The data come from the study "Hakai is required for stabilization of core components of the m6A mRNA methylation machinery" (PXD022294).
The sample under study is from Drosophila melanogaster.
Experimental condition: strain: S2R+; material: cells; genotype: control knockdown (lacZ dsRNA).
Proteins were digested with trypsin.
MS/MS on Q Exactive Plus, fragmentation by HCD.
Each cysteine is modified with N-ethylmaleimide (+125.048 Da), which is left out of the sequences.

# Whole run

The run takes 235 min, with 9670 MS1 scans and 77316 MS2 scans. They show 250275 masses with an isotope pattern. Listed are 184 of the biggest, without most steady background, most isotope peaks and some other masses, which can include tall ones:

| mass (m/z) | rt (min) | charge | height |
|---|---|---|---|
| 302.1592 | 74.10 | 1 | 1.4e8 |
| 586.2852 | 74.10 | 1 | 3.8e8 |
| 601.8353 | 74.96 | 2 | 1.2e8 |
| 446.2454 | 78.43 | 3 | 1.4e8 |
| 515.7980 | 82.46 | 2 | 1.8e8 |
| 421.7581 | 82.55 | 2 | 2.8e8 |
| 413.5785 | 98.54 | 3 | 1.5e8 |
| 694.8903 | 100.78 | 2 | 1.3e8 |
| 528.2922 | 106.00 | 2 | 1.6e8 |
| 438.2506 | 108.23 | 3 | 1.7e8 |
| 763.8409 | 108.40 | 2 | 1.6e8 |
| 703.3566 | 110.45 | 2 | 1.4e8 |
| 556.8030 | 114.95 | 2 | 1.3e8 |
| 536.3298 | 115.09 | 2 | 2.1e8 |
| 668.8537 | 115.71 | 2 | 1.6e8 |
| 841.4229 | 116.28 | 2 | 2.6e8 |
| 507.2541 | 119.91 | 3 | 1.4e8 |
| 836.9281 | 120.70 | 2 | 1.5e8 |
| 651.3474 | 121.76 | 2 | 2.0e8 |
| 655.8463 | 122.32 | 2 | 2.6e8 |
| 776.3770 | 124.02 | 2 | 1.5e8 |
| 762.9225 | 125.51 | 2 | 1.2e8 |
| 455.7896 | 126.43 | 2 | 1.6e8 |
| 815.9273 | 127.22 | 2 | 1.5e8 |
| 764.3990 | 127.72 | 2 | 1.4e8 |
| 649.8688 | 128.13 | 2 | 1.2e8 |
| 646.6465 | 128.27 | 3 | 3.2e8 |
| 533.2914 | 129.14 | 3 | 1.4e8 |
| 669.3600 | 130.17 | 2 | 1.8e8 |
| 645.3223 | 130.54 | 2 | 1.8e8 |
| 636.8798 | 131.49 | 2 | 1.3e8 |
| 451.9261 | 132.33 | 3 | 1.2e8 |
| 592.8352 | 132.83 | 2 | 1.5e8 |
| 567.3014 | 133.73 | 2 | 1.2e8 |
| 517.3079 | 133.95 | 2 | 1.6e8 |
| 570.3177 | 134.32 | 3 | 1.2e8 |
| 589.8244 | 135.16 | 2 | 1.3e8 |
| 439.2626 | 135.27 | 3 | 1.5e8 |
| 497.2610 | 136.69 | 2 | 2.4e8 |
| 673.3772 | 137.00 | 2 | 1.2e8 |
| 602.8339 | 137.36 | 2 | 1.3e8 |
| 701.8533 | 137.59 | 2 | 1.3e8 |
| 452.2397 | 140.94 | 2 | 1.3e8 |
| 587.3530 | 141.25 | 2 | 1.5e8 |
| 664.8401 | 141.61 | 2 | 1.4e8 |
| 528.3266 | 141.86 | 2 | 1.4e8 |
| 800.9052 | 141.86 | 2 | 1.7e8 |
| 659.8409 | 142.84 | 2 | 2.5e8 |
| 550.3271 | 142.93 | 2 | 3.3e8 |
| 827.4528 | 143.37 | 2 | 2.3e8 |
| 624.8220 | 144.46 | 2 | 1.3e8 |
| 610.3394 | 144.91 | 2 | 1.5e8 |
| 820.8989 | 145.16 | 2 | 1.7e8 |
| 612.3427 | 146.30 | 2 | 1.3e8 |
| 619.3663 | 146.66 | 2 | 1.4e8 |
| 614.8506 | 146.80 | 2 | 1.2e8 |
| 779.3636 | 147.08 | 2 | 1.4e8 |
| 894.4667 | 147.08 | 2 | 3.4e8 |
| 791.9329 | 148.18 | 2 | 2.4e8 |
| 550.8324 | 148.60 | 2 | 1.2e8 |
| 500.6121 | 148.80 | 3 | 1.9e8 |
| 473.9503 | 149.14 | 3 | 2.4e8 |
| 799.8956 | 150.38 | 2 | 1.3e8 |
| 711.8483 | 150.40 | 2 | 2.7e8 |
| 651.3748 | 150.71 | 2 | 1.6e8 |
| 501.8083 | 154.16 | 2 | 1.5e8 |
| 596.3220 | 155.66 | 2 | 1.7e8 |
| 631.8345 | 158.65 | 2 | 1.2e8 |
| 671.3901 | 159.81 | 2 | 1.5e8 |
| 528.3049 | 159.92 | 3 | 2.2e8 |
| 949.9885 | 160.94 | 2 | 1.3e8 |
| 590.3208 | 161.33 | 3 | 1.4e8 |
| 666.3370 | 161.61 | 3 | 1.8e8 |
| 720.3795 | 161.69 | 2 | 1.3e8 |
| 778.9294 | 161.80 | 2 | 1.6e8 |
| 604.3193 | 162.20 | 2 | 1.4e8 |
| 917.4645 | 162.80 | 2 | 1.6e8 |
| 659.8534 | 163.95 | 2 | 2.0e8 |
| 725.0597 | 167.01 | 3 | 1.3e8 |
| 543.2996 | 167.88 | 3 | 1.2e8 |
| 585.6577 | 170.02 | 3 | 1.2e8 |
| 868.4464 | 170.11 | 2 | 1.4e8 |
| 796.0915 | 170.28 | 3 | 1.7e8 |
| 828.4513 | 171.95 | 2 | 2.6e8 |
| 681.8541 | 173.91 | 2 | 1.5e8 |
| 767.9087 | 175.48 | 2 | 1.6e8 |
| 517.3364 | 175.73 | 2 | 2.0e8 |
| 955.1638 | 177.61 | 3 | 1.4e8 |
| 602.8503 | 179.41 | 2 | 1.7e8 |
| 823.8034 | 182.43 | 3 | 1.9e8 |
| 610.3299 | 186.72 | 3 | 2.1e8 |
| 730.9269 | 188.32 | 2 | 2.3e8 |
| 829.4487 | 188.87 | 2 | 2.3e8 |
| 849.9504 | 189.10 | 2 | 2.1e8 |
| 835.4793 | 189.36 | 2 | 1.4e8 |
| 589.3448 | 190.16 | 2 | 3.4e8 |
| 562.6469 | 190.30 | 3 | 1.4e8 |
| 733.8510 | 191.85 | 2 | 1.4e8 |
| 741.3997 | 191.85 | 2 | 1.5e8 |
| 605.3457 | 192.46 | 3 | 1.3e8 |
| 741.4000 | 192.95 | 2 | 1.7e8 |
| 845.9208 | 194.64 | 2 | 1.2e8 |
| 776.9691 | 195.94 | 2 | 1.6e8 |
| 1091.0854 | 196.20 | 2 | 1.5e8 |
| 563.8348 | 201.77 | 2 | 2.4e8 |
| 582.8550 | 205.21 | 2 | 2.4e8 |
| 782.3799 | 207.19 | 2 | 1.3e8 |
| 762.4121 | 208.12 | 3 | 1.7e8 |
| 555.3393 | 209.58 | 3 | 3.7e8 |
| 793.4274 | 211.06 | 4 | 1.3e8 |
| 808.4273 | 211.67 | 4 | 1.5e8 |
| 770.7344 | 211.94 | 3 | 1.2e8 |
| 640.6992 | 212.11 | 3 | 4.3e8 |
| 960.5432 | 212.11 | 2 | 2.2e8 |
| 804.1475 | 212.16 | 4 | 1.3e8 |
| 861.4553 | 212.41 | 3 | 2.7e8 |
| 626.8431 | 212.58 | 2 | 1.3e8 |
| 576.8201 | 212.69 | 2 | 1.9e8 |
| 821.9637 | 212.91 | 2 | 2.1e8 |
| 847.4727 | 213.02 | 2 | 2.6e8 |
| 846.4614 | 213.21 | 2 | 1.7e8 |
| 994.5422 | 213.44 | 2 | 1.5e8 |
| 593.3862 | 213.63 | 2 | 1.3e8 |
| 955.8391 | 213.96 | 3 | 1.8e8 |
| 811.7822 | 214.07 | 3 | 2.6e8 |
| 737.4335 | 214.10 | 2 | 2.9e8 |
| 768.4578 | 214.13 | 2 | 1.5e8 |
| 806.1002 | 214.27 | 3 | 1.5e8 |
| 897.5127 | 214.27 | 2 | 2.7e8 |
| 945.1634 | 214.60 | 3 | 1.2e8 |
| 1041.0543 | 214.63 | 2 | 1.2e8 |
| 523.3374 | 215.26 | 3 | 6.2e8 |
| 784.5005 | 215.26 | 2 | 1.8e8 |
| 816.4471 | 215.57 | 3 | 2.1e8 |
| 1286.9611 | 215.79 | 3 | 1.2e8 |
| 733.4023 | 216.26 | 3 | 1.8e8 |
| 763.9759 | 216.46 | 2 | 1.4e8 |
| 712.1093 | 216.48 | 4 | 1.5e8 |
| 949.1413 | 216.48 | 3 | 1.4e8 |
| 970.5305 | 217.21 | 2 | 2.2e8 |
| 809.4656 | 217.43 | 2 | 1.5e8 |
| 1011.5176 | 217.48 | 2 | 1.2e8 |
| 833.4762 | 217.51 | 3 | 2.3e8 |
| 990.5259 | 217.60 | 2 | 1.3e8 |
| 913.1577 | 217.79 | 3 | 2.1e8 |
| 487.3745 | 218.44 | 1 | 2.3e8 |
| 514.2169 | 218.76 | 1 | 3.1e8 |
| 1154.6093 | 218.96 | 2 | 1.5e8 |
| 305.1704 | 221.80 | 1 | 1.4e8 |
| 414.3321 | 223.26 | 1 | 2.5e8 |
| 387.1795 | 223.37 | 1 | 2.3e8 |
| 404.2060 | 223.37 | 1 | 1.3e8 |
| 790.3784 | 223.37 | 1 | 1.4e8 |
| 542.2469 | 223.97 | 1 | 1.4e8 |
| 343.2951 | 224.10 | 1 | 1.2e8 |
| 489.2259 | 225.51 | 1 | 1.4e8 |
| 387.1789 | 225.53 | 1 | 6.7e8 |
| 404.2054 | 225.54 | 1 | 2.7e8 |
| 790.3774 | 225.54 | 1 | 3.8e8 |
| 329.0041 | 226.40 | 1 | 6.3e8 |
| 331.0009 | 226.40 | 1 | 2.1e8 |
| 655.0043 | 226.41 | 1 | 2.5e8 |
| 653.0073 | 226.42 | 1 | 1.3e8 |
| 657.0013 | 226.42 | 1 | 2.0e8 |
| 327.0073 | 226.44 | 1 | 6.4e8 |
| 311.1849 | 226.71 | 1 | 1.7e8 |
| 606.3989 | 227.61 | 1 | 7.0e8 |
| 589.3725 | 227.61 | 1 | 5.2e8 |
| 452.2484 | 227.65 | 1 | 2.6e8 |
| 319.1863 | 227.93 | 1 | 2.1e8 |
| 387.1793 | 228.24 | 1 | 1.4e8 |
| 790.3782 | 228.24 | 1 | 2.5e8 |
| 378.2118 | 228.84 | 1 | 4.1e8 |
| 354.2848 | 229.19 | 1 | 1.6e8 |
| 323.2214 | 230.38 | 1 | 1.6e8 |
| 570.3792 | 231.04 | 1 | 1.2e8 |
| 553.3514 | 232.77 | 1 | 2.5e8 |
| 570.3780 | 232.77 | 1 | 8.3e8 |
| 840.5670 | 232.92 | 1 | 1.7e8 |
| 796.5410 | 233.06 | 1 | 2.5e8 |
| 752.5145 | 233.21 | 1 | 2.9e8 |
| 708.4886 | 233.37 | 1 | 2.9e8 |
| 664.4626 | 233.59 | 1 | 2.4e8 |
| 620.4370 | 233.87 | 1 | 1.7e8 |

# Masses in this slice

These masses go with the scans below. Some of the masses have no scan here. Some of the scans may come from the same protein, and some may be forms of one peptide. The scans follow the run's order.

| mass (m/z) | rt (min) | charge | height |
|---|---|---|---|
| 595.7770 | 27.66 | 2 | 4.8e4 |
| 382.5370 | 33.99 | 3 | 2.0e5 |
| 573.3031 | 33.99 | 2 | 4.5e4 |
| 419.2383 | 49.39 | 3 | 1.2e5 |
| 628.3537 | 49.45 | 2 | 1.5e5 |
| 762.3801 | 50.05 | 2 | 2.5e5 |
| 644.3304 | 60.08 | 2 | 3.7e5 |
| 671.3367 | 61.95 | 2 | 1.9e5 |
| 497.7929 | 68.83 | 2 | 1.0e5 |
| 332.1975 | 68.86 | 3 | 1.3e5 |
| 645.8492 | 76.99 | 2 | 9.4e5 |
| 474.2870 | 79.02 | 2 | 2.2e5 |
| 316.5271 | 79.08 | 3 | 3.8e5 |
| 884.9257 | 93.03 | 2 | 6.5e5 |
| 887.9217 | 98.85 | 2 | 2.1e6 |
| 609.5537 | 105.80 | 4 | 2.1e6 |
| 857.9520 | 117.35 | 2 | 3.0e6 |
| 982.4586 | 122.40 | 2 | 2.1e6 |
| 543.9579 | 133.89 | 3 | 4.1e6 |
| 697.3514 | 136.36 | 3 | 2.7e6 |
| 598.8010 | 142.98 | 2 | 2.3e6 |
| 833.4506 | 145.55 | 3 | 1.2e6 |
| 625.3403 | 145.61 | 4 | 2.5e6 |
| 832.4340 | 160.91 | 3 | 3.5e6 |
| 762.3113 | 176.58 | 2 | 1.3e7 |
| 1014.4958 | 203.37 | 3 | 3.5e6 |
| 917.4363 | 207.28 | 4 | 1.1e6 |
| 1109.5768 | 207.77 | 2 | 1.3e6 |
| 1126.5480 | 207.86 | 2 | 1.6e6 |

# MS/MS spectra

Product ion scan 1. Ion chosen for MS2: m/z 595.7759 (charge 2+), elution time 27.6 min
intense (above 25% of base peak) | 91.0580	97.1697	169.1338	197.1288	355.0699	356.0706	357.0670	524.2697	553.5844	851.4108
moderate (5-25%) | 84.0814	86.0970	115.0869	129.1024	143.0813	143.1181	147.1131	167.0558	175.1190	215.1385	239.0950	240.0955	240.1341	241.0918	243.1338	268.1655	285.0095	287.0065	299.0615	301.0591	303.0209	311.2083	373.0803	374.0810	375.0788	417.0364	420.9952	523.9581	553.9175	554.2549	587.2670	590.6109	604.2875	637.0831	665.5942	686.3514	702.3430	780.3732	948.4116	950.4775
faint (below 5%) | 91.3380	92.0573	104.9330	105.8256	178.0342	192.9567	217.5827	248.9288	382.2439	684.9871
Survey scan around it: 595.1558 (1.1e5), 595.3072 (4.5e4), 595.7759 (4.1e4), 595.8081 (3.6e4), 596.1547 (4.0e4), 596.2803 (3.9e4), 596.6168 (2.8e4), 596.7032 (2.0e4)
Peptide: unknown

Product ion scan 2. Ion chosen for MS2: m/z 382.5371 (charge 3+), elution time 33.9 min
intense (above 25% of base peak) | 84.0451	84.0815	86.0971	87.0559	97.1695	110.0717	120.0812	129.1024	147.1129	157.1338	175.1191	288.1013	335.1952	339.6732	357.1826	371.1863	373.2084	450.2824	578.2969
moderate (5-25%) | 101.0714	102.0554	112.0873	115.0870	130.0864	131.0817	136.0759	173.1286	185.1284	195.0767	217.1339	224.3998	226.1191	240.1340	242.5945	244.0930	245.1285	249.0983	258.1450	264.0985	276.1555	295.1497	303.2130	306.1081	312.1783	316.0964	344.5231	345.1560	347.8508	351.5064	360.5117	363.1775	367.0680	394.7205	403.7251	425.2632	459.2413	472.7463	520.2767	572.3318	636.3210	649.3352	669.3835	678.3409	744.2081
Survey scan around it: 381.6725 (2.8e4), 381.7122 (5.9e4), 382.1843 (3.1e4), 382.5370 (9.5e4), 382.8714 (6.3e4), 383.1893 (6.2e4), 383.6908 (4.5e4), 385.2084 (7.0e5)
Peptide: NPQHPFIHR
Probability correct: 0.99
Alternatives: none found
Protein: LD23835p (BubR1, Q7KN56)
Fragment assignments:
ion	m/z
y1 +R	175.12
y2 +H	312.18
y3 +I	425.26
y4 +F	572.33
y5 +P	669.38
y5^2	335.20
y6^2 +H	403.73
y8^3 +PQ	344.52
y2-NH3	295.15
y7-NH3^2	459.24
b2-NH3	195.08
a1	87.06
int PQH	363.18
immonium Q-NH3	84.05
immonium L/I	86.10
immonium Q	101.07
immonium H	110.07
immonium R-NH3	112.09
immonium F	120.08

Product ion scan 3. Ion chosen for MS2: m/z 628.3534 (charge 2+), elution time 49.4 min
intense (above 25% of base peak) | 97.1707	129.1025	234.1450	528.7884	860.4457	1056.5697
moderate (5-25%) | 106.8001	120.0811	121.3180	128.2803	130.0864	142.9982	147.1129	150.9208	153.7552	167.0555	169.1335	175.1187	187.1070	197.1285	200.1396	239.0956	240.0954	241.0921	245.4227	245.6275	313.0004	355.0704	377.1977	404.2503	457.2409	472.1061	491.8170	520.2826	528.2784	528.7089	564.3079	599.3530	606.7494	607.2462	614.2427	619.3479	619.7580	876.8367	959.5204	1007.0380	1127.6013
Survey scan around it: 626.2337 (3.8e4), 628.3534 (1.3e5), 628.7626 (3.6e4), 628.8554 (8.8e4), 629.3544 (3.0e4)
Peptide: KAPVNENVGISK
Probability correct: 0.99
Alternatives: none found
Protein: LD23835p (BubR1, Q7KN56)
Fragment assignments:
ion	m/z
y1 +K	147.11
y2 +S	234.15
y4 +GI	404.25
y8	860.45
y9 +V	959.52
y10 +P	1056.57
y10^2	528.79
y11 +A	1127.60
y11^2	564.31
b2 +KA	200.14
b7^2	377.20
y1-H2O	129.10
y1-NH3	130.09
y6-H2O	599.35
precursor-H2O^2	619.35
int PV-CO	169.13
int PV	197.13

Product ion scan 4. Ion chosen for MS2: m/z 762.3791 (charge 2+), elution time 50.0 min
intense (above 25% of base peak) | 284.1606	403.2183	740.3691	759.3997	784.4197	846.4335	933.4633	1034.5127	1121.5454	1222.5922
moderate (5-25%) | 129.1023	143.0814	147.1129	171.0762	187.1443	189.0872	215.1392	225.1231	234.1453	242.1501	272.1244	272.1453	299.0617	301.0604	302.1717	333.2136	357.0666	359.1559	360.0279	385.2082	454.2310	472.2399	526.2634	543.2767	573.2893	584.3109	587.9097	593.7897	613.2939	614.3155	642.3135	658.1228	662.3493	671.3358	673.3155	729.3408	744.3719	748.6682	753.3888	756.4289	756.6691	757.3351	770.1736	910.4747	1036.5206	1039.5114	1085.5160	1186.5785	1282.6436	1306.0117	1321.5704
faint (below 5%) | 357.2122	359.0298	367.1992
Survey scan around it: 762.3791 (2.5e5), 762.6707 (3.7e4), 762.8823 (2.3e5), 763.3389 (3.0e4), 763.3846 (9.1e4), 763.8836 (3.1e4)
Peptide: STITSTSSPGSNAVSK
Probability correct: 0.99
Alternatives: none found
Protein: LD23835p (BubR1, Q7KN56)
Fragment assignments:
ion	m/z
y1 +K	147.11
y2 +S	234.15
y3 +V	333.21
y7	662.35
y8 +P	759.40
y9 +S	846.43
y10 +S	933.46
y11 +T	1034.51
y12 +S	1121.55
y13 +T	1222.59
b2 +ST	189.09
b3 +I	302.17
b4 +T	403.22
y1-H2O	129.10
b2-H2O	171.08
b3-H2O	284.16
b4-H2O	385.21
b5-H2O	472.24
b6-H2O	573.29
int TI-CO	187.14
int TI	215.14
int SSP	272.12
int PGSNAV	526.26

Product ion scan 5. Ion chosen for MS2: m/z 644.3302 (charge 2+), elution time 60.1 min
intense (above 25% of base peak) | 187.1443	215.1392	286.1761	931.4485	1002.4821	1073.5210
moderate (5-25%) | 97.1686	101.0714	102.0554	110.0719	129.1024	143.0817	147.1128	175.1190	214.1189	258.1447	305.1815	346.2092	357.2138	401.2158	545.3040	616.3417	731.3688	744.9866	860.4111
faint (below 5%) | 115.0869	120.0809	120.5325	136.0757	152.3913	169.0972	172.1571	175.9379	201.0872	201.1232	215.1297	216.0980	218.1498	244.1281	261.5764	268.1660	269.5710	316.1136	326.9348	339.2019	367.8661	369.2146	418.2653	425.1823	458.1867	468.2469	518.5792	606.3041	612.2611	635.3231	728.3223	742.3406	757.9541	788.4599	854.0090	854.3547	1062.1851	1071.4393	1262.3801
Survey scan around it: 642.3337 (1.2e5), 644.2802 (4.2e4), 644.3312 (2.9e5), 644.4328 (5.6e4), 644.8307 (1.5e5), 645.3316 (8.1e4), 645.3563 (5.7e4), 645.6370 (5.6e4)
Peptide: TLAAAEDAAQAQK
Probability correct: 0.99
Alternatives: none found
Protein: Rudhira, isoform G (rudhira, A0A6H2EFK5)
Fragment assignments:
ion	m/z
y1 +K	147.11
y3 +AQ	346.21
y5 +AQ	545.30
y6 +A	616.34
y7 +D	731.37
y8 +E	860.41
y9 +A	931.45
y10 +A	1002.48
y11 +A	1073.52
b2 +TL	215.14
b3 +A	286.18
b4 +A	357.21
y1-H2O	129.10
y2-NH3	258.14
b3-H2O	268.17
b4-H2O	339.20
a2	187.14
precursor-H2O^2	635.32
int AA-CO	115.09
int AA	143.08
int AE	201.09
int AAA	214.12
int AED	316.11
immonium Q	101.07
immonium E	102.06

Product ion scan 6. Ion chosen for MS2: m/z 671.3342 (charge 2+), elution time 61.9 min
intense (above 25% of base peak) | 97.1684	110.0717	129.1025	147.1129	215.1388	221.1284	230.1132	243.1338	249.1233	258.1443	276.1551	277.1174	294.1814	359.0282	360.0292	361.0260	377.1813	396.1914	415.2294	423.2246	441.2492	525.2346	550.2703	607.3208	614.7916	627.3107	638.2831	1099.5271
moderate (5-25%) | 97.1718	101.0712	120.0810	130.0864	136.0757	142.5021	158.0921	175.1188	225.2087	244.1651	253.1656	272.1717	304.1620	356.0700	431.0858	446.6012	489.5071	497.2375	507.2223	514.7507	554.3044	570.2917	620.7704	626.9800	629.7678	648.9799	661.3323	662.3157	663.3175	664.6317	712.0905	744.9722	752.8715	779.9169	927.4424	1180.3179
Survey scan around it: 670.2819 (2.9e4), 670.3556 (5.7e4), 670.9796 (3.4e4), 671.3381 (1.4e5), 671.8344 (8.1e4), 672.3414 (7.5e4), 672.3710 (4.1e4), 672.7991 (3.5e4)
Peptide: IEATMNQHLER
Probability correct: 0.90
Alternatives: none found
Protein: Asterless (asl, Q9VNE4)
Fragment assignments:
ion	m/z
y1 +R	175.12
y2 +E	304.16
y4 +HL	554.30
y7 +MNQ	927.44
y8^2 +T	514.75
y9 +A	1099.53
y9^2	550.27
y10^2 +E	614.79
b2 +IE	243.13
y1-NH3	158.09
a2	215.14
immonium Q	101.07
immonium H	110.07

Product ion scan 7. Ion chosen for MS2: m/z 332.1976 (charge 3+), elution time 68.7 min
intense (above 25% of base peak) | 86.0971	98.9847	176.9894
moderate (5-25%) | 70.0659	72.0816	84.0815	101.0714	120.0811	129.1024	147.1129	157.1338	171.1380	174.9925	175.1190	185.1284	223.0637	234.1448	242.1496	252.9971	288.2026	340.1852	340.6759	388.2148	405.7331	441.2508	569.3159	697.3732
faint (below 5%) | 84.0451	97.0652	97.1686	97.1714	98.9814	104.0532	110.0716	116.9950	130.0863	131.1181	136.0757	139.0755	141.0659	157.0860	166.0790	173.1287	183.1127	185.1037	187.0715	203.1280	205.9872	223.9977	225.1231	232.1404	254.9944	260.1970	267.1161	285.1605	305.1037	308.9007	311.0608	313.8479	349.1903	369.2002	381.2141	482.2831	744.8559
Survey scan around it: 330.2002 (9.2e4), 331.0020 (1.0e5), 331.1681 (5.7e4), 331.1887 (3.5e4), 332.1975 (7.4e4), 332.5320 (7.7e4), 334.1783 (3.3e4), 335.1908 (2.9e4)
Peptide: LALQSLHGR
Probability correct: 0.99
Alternatives: none found
Protein: LD23835p (BubR1, Q7KN56)
Fragment assignments:
ion	m/z
y1 +R	175.12
y2 +G	232.14
y3 +H	369.20
y3^2	185.10
y4 +L	482.28
y5 +S	569.32
y5^2	285.16
y6 +Q	697.37
y6^2	349.19
y7^2 +L	405.73
y8^2 +A	441.25
b2 +LA	185.13
y6-H2O^2	340.19
y6-NH3^2	340.68
a2	157.13
int LQ	242.15
immonium Q-NH3	84.05
immonium L/I	86.10
immonium Q	101.07
immonium H	110.07

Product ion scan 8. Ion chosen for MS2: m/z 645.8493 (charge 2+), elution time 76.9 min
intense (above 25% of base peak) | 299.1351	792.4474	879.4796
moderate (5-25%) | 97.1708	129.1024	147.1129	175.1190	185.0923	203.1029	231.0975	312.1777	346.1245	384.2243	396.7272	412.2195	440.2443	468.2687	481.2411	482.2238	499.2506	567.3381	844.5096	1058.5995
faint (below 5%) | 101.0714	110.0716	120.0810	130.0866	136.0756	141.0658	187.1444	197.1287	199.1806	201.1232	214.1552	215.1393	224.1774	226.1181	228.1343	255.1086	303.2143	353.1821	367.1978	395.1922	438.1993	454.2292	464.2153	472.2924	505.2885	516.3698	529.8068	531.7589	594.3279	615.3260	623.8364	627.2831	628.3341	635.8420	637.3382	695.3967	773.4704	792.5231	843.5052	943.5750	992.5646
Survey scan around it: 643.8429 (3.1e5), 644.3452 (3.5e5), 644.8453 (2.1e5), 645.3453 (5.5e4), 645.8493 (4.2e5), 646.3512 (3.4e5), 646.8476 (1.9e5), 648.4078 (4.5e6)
Peptide: unidentified

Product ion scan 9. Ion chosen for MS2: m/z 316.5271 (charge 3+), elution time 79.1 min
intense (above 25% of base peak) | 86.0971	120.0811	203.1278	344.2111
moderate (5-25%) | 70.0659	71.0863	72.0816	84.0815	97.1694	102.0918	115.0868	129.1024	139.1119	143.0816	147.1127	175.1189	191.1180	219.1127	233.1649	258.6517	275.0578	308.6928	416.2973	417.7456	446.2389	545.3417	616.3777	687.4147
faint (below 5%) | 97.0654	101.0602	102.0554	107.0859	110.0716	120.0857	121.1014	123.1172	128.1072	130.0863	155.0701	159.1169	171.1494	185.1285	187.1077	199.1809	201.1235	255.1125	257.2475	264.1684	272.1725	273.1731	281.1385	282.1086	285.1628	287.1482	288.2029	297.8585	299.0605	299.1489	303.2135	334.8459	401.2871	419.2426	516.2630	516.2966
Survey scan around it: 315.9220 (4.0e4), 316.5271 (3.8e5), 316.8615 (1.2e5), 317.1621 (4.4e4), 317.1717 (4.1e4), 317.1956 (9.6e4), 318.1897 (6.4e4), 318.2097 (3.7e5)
Peptide: LFAAELKR
Probability correct: 0.99
Alternatives: none found
Protein: Asterless (asl, Q9VNE4)
Fragment assignments:
ion	m/z
y1 +R	175.12
y2 +K	303.21
y3 +L	416.30
y4 +E	545.34
y4^2	273.17
y5 +A	616.38
y5^2	308.69
y6 +A	687.41
y6^2	344.21
y7^2 +F	417.75
y4-H2O^2	264.17
a2	233.16
int AA-CO	115.09
int AA	143.08
int FA-CO	191.12
int FA	219.11
immonium K-NH3	84.08
immonium L/I	86.10
immonium E	102.06
immonium F	120.08

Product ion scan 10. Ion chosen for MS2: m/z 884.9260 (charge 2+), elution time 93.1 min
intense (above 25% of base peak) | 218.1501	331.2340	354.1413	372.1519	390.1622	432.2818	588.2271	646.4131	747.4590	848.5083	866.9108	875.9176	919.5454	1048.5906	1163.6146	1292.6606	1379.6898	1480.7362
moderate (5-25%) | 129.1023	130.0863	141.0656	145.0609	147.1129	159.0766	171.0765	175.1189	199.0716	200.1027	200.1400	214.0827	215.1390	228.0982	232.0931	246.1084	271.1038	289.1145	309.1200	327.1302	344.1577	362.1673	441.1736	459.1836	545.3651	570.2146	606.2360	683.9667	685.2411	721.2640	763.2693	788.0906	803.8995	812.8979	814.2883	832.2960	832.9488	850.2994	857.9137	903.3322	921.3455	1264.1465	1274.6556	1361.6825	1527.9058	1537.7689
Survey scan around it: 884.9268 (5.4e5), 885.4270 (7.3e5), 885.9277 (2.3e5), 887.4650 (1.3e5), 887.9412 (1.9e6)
Peptide: SGSGTSEDEATTTITLAK
Probability correct: 0.99
Alternatives: none found
Protein: Rudhira, isoform G (rudhira, A0A6H2EFK5)
Fragment assignments:
ion	m/z
y1 +K	147.11
y2 +A	218.15
y3 +L	331.23
y4 +T	432.28
y5 +I	545.37
y6 +T	646.41
y7 +T	747.46
y8 +T	848.51
y9 +A	919.55
y10 +E	1048.59
y11 +D	1163.61
y12 +E	1292.66
y13 +S	1379.69
y14 +T	1480.74
y15 +G	1537.77
y16^2 +S	812.90
b2 +SG	145.06
b3 +S	232.09
b4 +G	289.11
b5 +T	390.16
b7 +SE	606.24
b8 +D	721.26
b9 +E	850.30
b10 +A	921.35
y1-H2O	129.10
y1-NH3	130.09
y2-H2O	200.14
y12-H2O	1274.66
y13-H2O	1361.68
y16-H2O^2	803.90
b3-H2O	214.08
b4-H2O	271.10
b5-H2O	372.15
b6-H2O	459.18
b7-H2O	588.23
b9-H2O	832.30
b10-H2O	903.33
a5	362.17
precursor-H2O^2	875.92
int GT-H2O	141.07
int GT	159.08
int TI	215.14
int SGT-H2O	228.10
int SGT	246.11

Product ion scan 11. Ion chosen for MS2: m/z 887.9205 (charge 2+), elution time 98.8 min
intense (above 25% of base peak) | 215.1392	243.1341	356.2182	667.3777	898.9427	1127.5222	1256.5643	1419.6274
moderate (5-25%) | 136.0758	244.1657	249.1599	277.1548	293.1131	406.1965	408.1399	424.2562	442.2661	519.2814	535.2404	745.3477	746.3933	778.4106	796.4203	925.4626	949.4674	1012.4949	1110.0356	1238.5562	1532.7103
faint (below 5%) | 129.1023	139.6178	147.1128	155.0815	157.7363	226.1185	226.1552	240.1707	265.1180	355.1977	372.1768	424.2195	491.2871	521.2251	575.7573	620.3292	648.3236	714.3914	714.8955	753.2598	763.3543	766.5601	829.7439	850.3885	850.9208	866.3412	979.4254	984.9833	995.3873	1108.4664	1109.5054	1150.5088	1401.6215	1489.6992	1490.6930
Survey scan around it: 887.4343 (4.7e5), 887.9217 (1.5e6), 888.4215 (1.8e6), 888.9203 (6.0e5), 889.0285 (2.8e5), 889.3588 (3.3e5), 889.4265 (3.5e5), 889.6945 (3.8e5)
Peptide: IEIYEDSEEPQPTPK
Probability correct: 0.99
Alternatives: none found
Protein: LD23835p (BubR1, Q7KN56)
Fragment assignments:
ion	m/z
y1 +K	147.11
y2 +P	244.17
y4 +PT	442.27
y6 +PQ	667.38
y7 +E	796.42
y8 +E	925.46
y9 +S	1012.49
y10 +D	1127.52
y11 +E	1256.56
y12 +Y	1419.63
y13 +I	1532.71
b2 +IE	243.13
b3 +I	356.22
b4 +Y	519.28
b5 +E	648.32
b6 +D	763.35
b7 +S	850.39
b8 +E	979.43
b9 +E	1108.47
y1-H2O	129.10
y2-H2O	226.16
y4-H2O	424.26
y7-H2O	778.41
y10-H2O	1109.51
y11-H2O	1238.56
y12-H2O	1401.62
b6-H2O	745.35
a2	215.14
a4	491.29
a5	620.33
int PQ	226.12
int IY-CO	249.16
int YE-CO	265.12
int IY	277.15
int YE	293.11
int EIY	406.20
int YED	408.14
int PQPT	424.22
int IYED	521.23
int EIYE	535.24
immonium Y	136.08

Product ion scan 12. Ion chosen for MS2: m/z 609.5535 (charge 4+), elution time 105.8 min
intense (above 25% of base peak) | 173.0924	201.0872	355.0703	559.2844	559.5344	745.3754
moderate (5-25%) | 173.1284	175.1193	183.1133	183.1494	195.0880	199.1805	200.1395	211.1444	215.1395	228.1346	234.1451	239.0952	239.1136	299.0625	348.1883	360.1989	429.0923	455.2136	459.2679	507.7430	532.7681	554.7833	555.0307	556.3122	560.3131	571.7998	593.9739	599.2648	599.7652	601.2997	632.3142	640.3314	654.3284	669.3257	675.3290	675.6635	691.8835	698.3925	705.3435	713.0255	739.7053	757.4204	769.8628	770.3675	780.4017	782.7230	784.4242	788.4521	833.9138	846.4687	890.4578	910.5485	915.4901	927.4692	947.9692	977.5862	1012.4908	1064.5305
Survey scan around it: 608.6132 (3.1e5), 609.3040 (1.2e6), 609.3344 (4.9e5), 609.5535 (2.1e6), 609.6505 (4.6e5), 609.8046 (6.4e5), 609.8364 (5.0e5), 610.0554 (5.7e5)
Peptide: AEPLEDLKEAHHHFGYTVGQR selected as M+1
Probability correct: 0.99
Alternatives: none found
Protein: LD23835p (BubR1, Q7KN56)
Fragment assignments:
ion	m/z
y1 +R	175.12
y3 +GQ	360.20
y4 +V	459.27
y5 +T	560.31
y7 +GY	780.40
y8 +F	927.47
y9 +H	1064.53
y9^2	532.77
y10^2 +H	601.30
y12^2 +AH	705.34
y13^2 +E	769.86
y14^2 +K	833.91
y15^2 +L	890.46
y15^3	593.97
y16^2 +D	947.97
y16^3	632.31
y17^2 +E	1012.49
y17^3	675.33
y18^3 +L	713.03
y19^3 +P	745.38
y19^4	559.28
b2 +AE	201.09
a2	173.09
int PL-CO	183.15
int PL	211.14
int PLED	455.21
y19^4 isotope	559.53
y17^3 isotope	675.66
y13^2 isotope	770.37

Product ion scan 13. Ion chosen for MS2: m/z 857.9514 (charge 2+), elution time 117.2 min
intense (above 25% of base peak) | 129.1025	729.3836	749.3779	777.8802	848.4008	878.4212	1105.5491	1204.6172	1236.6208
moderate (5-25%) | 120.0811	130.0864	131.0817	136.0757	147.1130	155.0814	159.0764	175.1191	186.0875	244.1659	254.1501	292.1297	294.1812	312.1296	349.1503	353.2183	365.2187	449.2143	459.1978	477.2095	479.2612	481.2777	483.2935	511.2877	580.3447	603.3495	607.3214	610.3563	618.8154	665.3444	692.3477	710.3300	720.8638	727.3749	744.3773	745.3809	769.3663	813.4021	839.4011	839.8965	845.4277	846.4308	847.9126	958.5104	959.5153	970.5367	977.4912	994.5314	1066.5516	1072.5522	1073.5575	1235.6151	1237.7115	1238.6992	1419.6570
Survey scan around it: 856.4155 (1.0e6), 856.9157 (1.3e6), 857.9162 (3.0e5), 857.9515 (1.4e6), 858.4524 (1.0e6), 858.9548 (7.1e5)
Peptide: SGLPGVVQVEPSTTTSR
Probability correct: 0.90
Alternatives: none found
Protein: LD23835p (BubR1, Q7KN56)
Fragment assignments:
ion	m/z
y1 +R	175.12
y7	749.38
y8 +E	878.42
y9 +V	977.49
y10 +Q	1105.55
y11 +V	1204.62
y14^2 +PGV	729.38
b6	511.29
b7 +V	610.36
y14-NH3^2	720.86
a6	483.29
int PGV	254.15
int PGVV	353.22
int PGVVQ	481.28
int PGVVQV	580.34
Probably co-isolated: SAGGGFYNLTHQNAFK (2+), giving y1 147.11, b2 159.08, y2 294.18, y3 365.22, b6 477.21, y4 479.26, y5 607.32, y6 744.38, y7 845.43, y8 958.51, y9 1072.55, y10 1235.62

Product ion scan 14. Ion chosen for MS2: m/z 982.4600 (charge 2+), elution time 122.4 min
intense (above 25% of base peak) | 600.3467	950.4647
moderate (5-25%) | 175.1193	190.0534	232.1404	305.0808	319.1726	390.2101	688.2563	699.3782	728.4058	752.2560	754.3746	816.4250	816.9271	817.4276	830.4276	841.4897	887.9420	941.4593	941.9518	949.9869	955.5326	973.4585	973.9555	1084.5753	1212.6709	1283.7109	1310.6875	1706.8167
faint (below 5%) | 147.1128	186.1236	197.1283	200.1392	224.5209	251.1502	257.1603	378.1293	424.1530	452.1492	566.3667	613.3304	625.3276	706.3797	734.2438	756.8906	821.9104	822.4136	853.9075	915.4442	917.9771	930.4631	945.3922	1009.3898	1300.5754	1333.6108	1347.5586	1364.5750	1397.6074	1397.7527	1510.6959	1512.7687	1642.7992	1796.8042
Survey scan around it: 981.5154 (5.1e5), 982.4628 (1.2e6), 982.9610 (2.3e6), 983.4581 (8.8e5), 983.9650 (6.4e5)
Peptide: (+42.01)-M(+15.99)DFDNAKENIQPLASGR
Probability correct: 0.99
Alternatives: none found
Protein: LD23835p (BubR1, Q7KN56)
Fragment assignments:
ion	m/z
y1 +R	175.12
y2 +G	232.14
y3 +S	319.17
y4 +A	390.21
y6 +PL	600.35
y7 +Q	728.41
y8 +I	841.49
y9 +N	955.53
y10 +E	1084.58
y11 +K	1212.67
y12 +A	1283.71
y13 +N	1397.75
y13^2	699.38
y14 +D	1512.77
y14^2	756.89
y15^2 +F	830.43
y16^2 +D	887.94
b1 +(+42.01)-M(+15.99)	190.05
b2 +D	305.08
b3 +F	452.15
b6 +DNA	752.26
b8 +KE	1009.39
b11 +NIQ	1364.58
y15-NH3^2	821.91
b6-CH4SO	688.26
b6-H2O	734.24
b8-CH4SO	945.39
b11-CH4SO	1300.58
b11-NH3	1347.56
a3	424.15
precursor-CH4SO^2	950.46
precursor-H2O^2	973.46
precursor-NH3^2	973.96
int AK	200.14
int DFD	378.13
y15-NH3^2 isotope	822.41

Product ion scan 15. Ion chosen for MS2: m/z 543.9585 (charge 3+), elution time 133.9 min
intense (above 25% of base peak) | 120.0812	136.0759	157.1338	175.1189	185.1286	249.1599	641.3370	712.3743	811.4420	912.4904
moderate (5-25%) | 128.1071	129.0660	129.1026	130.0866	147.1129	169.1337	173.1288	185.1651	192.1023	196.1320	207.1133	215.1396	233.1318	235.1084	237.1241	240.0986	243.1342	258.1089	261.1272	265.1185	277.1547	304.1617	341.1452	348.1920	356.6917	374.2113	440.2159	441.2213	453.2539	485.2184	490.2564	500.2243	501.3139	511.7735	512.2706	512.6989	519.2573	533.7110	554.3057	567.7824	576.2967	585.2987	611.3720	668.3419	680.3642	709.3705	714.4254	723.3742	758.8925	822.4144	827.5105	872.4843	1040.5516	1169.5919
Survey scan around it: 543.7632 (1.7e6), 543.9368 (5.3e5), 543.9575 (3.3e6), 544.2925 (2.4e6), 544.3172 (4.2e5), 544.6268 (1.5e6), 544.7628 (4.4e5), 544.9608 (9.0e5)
Peptide: IAYLEQTVASLHER
Probability correct: 0.99
Alternatives: none found
Protein: Asterless (asl, Q9VNE4)
Fragment assignments:
ion	m/z
y1 +R	175.12
y2 +E	304.16
y3 +H	441.22
y4 +L	554.31
y5 +S	641.34
y6 +A	712.37
y6^2	356.69
y7 +V	811.44
y8 +T	912.49
y9 +Q	1040.55
y10 +E	1169.59
y10^2	585.30
y12^2 +YL	723.37
y13^2 +A	758.89
b2 +IA	185.13
b3 +Y	348.19
y9-H2O^2	511.77
y10-H2O^2	576.30
a2	157.13
int AY-CO	207.11
int LE-CO	215.14
int AY	235.11
int EQ-H2O	240.10
int LE	243.13
int YL-CO	249.16
int EQ	258.11
int YL	277.15
immonium Y	136.08
y9-H2O^2 isotope	512.27
Probably co-isolated: M(+15.99)LLNVINVR (2+), giving b2 261.13, b3 374.21, y4 501.31, y6 714.43, y7 827.51

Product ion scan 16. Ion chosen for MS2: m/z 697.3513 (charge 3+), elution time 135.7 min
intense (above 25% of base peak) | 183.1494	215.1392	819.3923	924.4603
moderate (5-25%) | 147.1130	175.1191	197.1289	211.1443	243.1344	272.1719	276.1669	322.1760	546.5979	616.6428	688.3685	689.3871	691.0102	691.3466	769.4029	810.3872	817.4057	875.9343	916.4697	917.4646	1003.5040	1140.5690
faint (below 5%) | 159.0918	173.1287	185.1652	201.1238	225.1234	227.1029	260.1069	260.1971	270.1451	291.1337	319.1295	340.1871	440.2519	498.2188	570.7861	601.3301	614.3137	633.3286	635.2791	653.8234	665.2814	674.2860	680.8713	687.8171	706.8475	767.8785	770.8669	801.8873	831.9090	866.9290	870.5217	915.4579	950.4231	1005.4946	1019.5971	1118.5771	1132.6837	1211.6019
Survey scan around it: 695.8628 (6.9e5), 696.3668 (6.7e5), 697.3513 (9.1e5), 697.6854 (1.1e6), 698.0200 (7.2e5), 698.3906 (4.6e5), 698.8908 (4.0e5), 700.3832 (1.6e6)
Peptide: ELPLPEEAAHSVESPVETR
Probability correct: 0.99
Alternatives: none found
Protein: LD23835p (BubR1, Q7KN56)
Fragment assignments:
ion	m/z
y1 +R	175.12
y2 +T	276.17
y5 +PVE	601.33
y6 +S	688.37
y7 +E	817.41
y8 +V	916.47
y9 +S	1003.50
y10 +H	1140.57
y10^2	570.79
y11 +A	1211.60
y14^2 +EEA	770.87
y15^2 +P	819.39
y16^2 +L	875.93
y17^2 +P	924.46
y17^3	616.64
b2 +EL	243.13
b3 +P	340.19
y15-H2O^2	810.39
y16-H2O^2	866.93
y17-H2O^2	915.46
b2-H2O	225.12
b3-H2O	322.18
a2	215.14
precursor-H2O^3	691.35
int LP-CO	183.15
int PV	197.13
int LP	211.14
int PE	227.10
int PEEAA	498.22
int PEEAAH	635.28

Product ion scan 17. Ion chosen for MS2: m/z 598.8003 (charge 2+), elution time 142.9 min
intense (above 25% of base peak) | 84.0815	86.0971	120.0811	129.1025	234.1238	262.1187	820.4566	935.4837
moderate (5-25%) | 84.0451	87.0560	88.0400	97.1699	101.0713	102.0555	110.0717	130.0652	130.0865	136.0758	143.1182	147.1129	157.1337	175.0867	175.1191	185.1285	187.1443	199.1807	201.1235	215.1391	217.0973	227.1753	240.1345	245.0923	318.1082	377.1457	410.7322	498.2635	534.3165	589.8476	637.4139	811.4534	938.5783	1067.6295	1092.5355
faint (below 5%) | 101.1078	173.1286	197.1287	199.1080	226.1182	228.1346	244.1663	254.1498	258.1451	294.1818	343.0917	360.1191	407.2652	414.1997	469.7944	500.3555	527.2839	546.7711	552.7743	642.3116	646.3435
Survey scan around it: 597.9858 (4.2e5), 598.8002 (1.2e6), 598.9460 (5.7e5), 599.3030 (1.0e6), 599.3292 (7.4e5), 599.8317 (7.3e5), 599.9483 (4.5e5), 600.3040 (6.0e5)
Peptide: NFDPTSQLFK
Probability correct: 0.99
Alternatives: none found
Protein: LD23835p (BubR1, Q7KN56)
Fragment assignments:
ion	m/z
y1 +K	147.11
y2 +F	294.18
y3 +L	407.27
y7	820.46
y7^2	410.73
y8 +D	935.48
b2 +NF	262.12
b3 +D	377.15
y1-H2O	129.10
y1-NH3	130.09
b2-NH3	245.09
b3-NH3	360.12
a1	87.06
a2	234.12
int PT	199.11
int PTSQ	414.20
int PTSQL	527.28
immonium Q-NH3	84.05
immonium K-NH3	84.08
immonium L/I	86.10
immonium D	88.04
immonium Q	101.07
immonium K	101.11
immonium F	120.08

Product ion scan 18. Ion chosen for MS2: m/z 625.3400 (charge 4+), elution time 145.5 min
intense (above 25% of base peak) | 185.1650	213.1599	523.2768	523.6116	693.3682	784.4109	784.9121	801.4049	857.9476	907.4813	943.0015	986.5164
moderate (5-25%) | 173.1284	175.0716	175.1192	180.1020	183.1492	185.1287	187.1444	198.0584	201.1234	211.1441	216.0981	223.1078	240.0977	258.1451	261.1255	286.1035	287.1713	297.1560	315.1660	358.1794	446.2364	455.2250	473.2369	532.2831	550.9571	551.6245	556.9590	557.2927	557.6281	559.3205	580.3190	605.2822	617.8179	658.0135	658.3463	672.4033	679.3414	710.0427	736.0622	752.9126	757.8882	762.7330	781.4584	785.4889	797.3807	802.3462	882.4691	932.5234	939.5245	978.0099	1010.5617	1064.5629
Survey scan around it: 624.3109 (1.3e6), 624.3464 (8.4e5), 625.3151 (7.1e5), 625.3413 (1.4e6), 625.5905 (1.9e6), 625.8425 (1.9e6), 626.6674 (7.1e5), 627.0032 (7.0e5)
Peptide: VISAGVSAVLSEPEKPGGDNFLRR
Probability correct: 0.90
Alternatives: none found
Protein: LD23835p (BubR1, Q7KN56)
Fragment assignments:
ion	m/z
y1 +R	175.12
y10^2	580.32
y12^2 +PE	693.37
y13^2 +E	757.89
y14^2 +S	801.40
y15^2 +L	857.95
y16^2 +V	907.48
y17^2 +A	943.00
y18^2 +S	986.52
y18^3	658.01
y20^2 +GV	1064.56
y20^3	710.04
y22^3 +SA	762.73
b2 +VI	213.16
y18-NH3^2	978.01
a2	185.17
int IS-CO	173.13
int IS	201.12
int SAG	216.10
int EK	258.15
int SAGV	315.17
y18^3 isotope	658.35

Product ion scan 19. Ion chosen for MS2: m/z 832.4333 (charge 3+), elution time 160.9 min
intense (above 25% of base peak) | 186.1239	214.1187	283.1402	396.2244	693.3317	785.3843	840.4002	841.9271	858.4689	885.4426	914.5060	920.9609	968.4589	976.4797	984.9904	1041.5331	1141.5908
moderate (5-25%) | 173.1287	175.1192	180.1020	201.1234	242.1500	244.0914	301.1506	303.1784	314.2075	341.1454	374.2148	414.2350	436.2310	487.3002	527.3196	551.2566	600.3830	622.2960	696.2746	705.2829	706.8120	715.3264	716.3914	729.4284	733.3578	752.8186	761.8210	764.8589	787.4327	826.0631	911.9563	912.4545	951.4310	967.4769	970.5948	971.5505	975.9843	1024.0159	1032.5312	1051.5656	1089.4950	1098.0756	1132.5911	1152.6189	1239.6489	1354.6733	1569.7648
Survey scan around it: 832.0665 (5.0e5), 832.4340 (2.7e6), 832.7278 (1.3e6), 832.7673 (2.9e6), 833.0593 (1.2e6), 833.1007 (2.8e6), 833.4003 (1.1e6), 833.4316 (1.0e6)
Peptide: NVSLLQASLSQDSTHGQELLAQR
Probability correct: 0.99
Alternatives: none found
Protein: LD23835p (BubR1, Q7KN56)
Fragment assignments:
ion	m/z
y1 +R	175.12
y2 +Q	303.18
y3 +A	374.21
y4 +L	487.30
y5 +L	600.38
y6 +E	729.43
y8 +GQ	914.51
y9 +H	1051.57
y10 +T	1152.62
y11 +S	1239.65
y12 +D	1354.67
y14 +SQ	1569.76
y14^2	785.38
y15^2 +L	841.93
y16^2 +S	885.44
y17^2 +A	920.96
y18^2 +Q	984.99
y19^2 +L	1041.53
y20^2 +L	1098.08
y21^2 +S	1141.59
b2 +NV	214.12
b3 +S	301.15
b4 +L	414.24
b5 +L	527.32
y13-NH3^2	733.36
y17-H2O^2	911.96
y17-NH3^2	912.45
y18-H2O^2	975.98
y18-NH3^2	976.48
y19-H2O^2	1032.53
y21-H2O^2	1132.59
b3-H2O	283.14
b4-H2O	396.22
a2	186.12
int SL-CO	173.13
int SL	201.12
int LQ	242.15
int QD	244.09
int SLL	314.21

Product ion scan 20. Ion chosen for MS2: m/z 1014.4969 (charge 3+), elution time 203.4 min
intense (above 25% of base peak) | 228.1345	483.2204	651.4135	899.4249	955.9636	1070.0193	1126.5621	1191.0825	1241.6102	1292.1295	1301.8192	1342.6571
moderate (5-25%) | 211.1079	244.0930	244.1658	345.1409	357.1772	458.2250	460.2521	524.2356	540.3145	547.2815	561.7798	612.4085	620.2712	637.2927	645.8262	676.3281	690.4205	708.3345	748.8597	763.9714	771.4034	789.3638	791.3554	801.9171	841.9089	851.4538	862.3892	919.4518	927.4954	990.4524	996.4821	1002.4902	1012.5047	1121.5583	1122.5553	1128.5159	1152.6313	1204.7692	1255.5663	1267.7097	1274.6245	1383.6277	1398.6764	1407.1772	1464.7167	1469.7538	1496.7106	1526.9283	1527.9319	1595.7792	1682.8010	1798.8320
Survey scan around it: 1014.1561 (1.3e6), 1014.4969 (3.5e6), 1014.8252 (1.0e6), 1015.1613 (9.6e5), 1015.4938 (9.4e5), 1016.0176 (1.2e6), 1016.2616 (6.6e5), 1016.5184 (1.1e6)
Peptide: LNETTTELDLIDSVIQQHQADESPTSR selected as M+1
Probability correct: 0.99
Alternatives: none found
Protein: Asterless (asl, Q9VNE4)
Fragment assignments:
ion	m/z
y4	460.25
y5 +S	547.28
y6 +E	676.33
y7 +D	791.36
y8 +A	862.39
y9 +Q	990.45
y11 +QH	1255.57
y12 +Q	1383.63
y13 +I	1496.71
y13^2	748.86
y14 +V	1595.78
y15 +S	1682.80
y15^2	841.91
y16^2 +D	899.42
y17^2 +I	955.96
y18^2 +L	1012.50
y19^2 +D	1070.02
y20^2 +L	1126.56
y21^2 +E	1191.08
y22^2 +T	1241.61
y23^2 +T	1292.13
y24^2 +T	1342.66
y25^2 +E	1407.18
b2 +LN	228.13
b3 +E	357.18
b4 +T	458.23
b7 +TTE	789.36
b2-NH3	211.11
int NE	244.09
int NET	345.14

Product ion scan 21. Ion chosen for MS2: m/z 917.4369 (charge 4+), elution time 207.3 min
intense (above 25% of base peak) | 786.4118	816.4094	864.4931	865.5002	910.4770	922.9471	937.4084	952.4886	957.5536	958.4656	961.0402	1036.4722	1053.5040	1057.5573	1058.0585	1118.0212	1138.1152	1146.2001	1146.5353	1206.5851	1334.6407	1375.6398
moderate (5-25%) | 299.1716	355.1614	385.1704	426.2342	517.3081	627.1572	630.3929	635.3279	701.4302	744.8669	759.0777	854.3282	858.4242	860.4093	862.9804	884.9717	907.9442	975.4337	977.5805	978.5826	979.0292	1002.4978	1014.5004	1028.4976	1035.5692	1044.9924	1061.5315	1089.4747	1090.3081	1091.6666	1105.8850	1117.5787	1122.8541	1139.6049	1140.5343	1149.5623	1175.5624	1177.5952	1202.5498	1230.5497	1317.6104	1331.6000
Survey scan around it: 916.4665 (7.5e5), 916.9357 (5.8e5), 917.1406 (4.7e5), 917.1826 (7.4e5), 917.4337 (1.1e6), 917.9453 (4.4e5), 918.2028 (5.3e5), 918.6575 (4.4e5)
Peptide: unknown

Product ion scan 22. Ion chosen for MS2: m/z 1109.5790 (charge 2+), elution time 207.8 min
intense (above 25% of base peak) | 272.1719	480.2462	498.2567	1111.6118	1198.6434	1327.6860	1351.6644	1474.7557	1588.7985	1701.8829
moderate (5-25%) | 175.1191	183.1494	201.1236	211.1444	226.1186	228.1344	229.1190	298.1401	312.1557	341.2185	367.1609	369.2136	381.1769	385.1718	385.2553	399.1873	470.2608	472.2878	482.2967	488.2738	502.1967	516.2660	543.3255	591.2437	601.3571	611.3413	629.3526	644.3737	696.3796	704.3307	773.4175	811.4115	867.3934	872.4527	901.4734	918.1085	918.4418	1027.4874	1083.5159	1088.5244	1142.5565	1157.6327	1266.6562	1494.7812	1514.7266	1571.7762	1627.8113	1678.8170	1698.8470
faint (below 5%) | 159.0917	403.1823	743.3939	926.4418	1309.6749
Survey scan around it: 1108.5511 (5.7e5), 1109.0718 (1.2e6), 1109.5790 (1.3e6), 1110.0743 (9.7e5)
Peptide: ESVSLINFESPLQETASIPR selected as M+1
Probability correct: 0.99
Alternatives: none found
Protein: Rudhira, isoform G (rudhira, A0A6H2EFK5)
Fragment assignments:
ion	m/z
y1 +R	175.12
y2 +P	272.17
y3 +I	385.26
y4 +S	472.29
y5 +A	543.33
y6 +T	644.37
y7 +E	773.42
y8 +Q	901.47
y10 +PL	1111.61
y11 +S	1198.64
y12 +E	1327.69
y13 +F	1474.76
y14 +N	1588.80
y15 +I	1701.88
b4	403.18
b5 +L	516.27
b6 +I	629.35
b7 +N	743.39
y12-H2O	1309.67
y14-NH3	1571.78
b3-H2O	298.14
b4-H2O	385.17
b5-H2O	498.26
b6-H2O	611.34
b8-H2O	872.45
b10-H2O	1088.52
a5	488.27
a6	601.36
int PL-CO	183.15
int SL	201.12
int PL	211.14
int IN	228.13
int LIN	341.22
int ASIP	369.21

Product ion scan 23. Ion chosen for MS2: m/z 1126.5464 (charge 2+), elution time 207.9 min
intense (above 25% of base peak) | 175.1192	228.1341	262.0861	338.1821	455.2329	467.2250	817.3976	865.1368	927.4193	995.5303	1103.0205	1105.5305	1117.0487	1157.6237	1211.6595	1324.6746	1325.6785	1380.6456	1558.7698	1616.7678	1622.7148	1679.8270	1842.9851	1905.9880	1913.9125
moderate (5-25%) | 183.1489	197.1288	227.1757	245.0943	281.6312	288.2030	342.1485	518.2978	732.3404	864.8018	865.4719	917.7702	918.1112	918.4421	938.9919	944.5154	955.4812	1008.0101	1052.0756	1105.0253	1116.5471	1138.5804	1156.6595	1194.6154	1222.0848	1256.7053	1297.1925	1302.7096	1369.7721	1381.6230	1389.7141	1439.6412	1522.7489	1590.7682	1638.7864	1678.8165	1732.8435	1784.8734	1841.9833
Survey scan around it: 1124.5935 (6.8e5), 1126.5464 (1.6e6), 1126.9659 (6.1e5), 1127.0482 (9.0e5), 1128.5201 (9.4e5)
Peptide: CLLYPRPNIEFSPEEYR selected as M+1
Probability correct: 0.99
Alternatives: none found
Protein: LD23835p (BubR1, Q7KN56)
Fragment assignments:
ion	m/z
y1 +R	175.12
y2 +Y	338.18
y3 +E	467.23
y7	927.42
y11	1380.65
y13^2 +PR	817.40
y15^2 +LY	955.48
b2 +CL	342.15
b3 +L	455.23
b10	1324.67
b12 +FS	1558.77
b14 +PE	1784.87
b15 +E	1913.91
y13-NH3	1616.77
b13-NH3	1638.79
precursor-H2O^2	1117.05
b10 isotope	1325.68

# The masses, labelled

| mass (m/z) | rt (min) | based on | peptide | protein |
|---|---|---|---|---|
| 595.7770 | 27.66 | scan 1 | unlabelled | - |
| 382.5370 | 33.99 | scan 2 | NPQHPFIHR | BubR1 |
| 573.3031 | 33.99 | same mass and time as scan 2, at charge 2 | NPQHPFIHR | BubR1 |
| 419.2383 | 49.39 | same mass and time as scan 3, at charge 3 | KAPVNENVGISK | BubR1 |
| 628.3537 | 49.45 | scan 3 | KAPVNENVGISK | BubR1 |
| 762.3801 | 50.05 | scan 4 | STITSTSSPGSNAVSK | BubR1 |
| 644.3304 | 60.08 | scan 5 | TLAAAEDAAQAQK | rudhira |
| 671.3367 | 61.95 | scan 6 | IEATMNQHLER | asl |
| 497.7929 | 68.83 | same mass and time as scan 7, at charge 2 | LALQSLHGR | BubR1 |
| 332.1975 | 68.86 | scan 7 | LALQSLHGR | BubR1 |
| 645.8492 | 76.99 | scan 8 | unlabelled | - |
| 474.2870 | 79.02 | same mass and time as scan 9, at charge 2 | LFAAELKR | asl |
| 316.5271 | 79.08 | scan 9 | LFAAELKR | asl |
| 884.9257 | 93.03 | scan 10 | SGSGTSEDEATTTITLAK | rudhira |
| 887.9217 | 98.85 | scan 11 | IEIYEDSEEPQPTPK | BubR1 |
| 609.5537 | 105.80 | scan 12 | AEPLEDLKEAHHHFGYTVGQR selected as M+1 | BubR1 |
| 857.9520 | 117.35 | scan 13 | SGLPGVVQVEPSTTTSR | BubR1 |
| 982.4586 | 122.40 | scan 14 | (+42.01)-M(+15.99)DFDNAKENIQPLASGR | BubR1 |
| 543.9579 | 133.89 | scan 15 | IAYLEQTVASLHER | asl |
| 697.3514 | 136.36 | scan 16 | ELPLPEEAAHSVESPVETR | BubR1 |
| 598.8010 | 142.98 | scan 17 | NFDPTSQLFK | BubR1 |
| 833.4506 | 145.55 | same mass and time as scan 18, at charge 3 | VISAGVSAVLSEPEKPGGDNFLRR | BubR1 |
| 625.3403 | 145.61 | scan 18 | VISAGVSAVLSEPEKPGGDNFLRR | BubR1 |
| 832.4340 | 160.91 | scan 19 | NVSLLQASLSQDSTHGQELLAQR | BubR1 |
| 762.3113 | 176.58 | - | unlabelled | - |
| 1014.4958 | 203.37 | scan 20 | LNETTTELDLIDSVIQQHQADESPTSR selected as M+1 | asl |
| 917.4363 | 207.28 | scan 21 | unlabelled | - |
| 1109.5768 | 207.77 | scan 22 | ESVSLINFESPLQETASIPR selected as M+1 | rudhira |
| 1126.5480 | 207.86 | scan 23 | CLLYPRPNIEFSPEEYR selected as M+1 | BubR1 |

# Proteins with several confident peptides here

- Scans 2, 3, 4, 7, 11, 12, 13, 14, 16, 17, 18, 19 and 23: 13 peptides of LD23835p (BubR1, Q7KN56). These scans cover residues 25-64, 188-208, 229-237, 258-274, 409-425, 434-442, 622-636, 682-700, 731-746, 764-787, 885-894 and 1047-1058 of its 1484 residues.
- Scans 5, 10 and 22: 3 peptides of Rudhira, isoform G (rudhira, A0A6H2EFK5). These scans cover residues 1174-1186, 1210-1227 and 1750-1769 of its 2162 residues.
- Scans 6, 9, 15 and 20: 4 peptides of Asterless (asl, Q9VNE4). These scans cover residues 320-360, 764-771 and 950-960 of its 994 residues.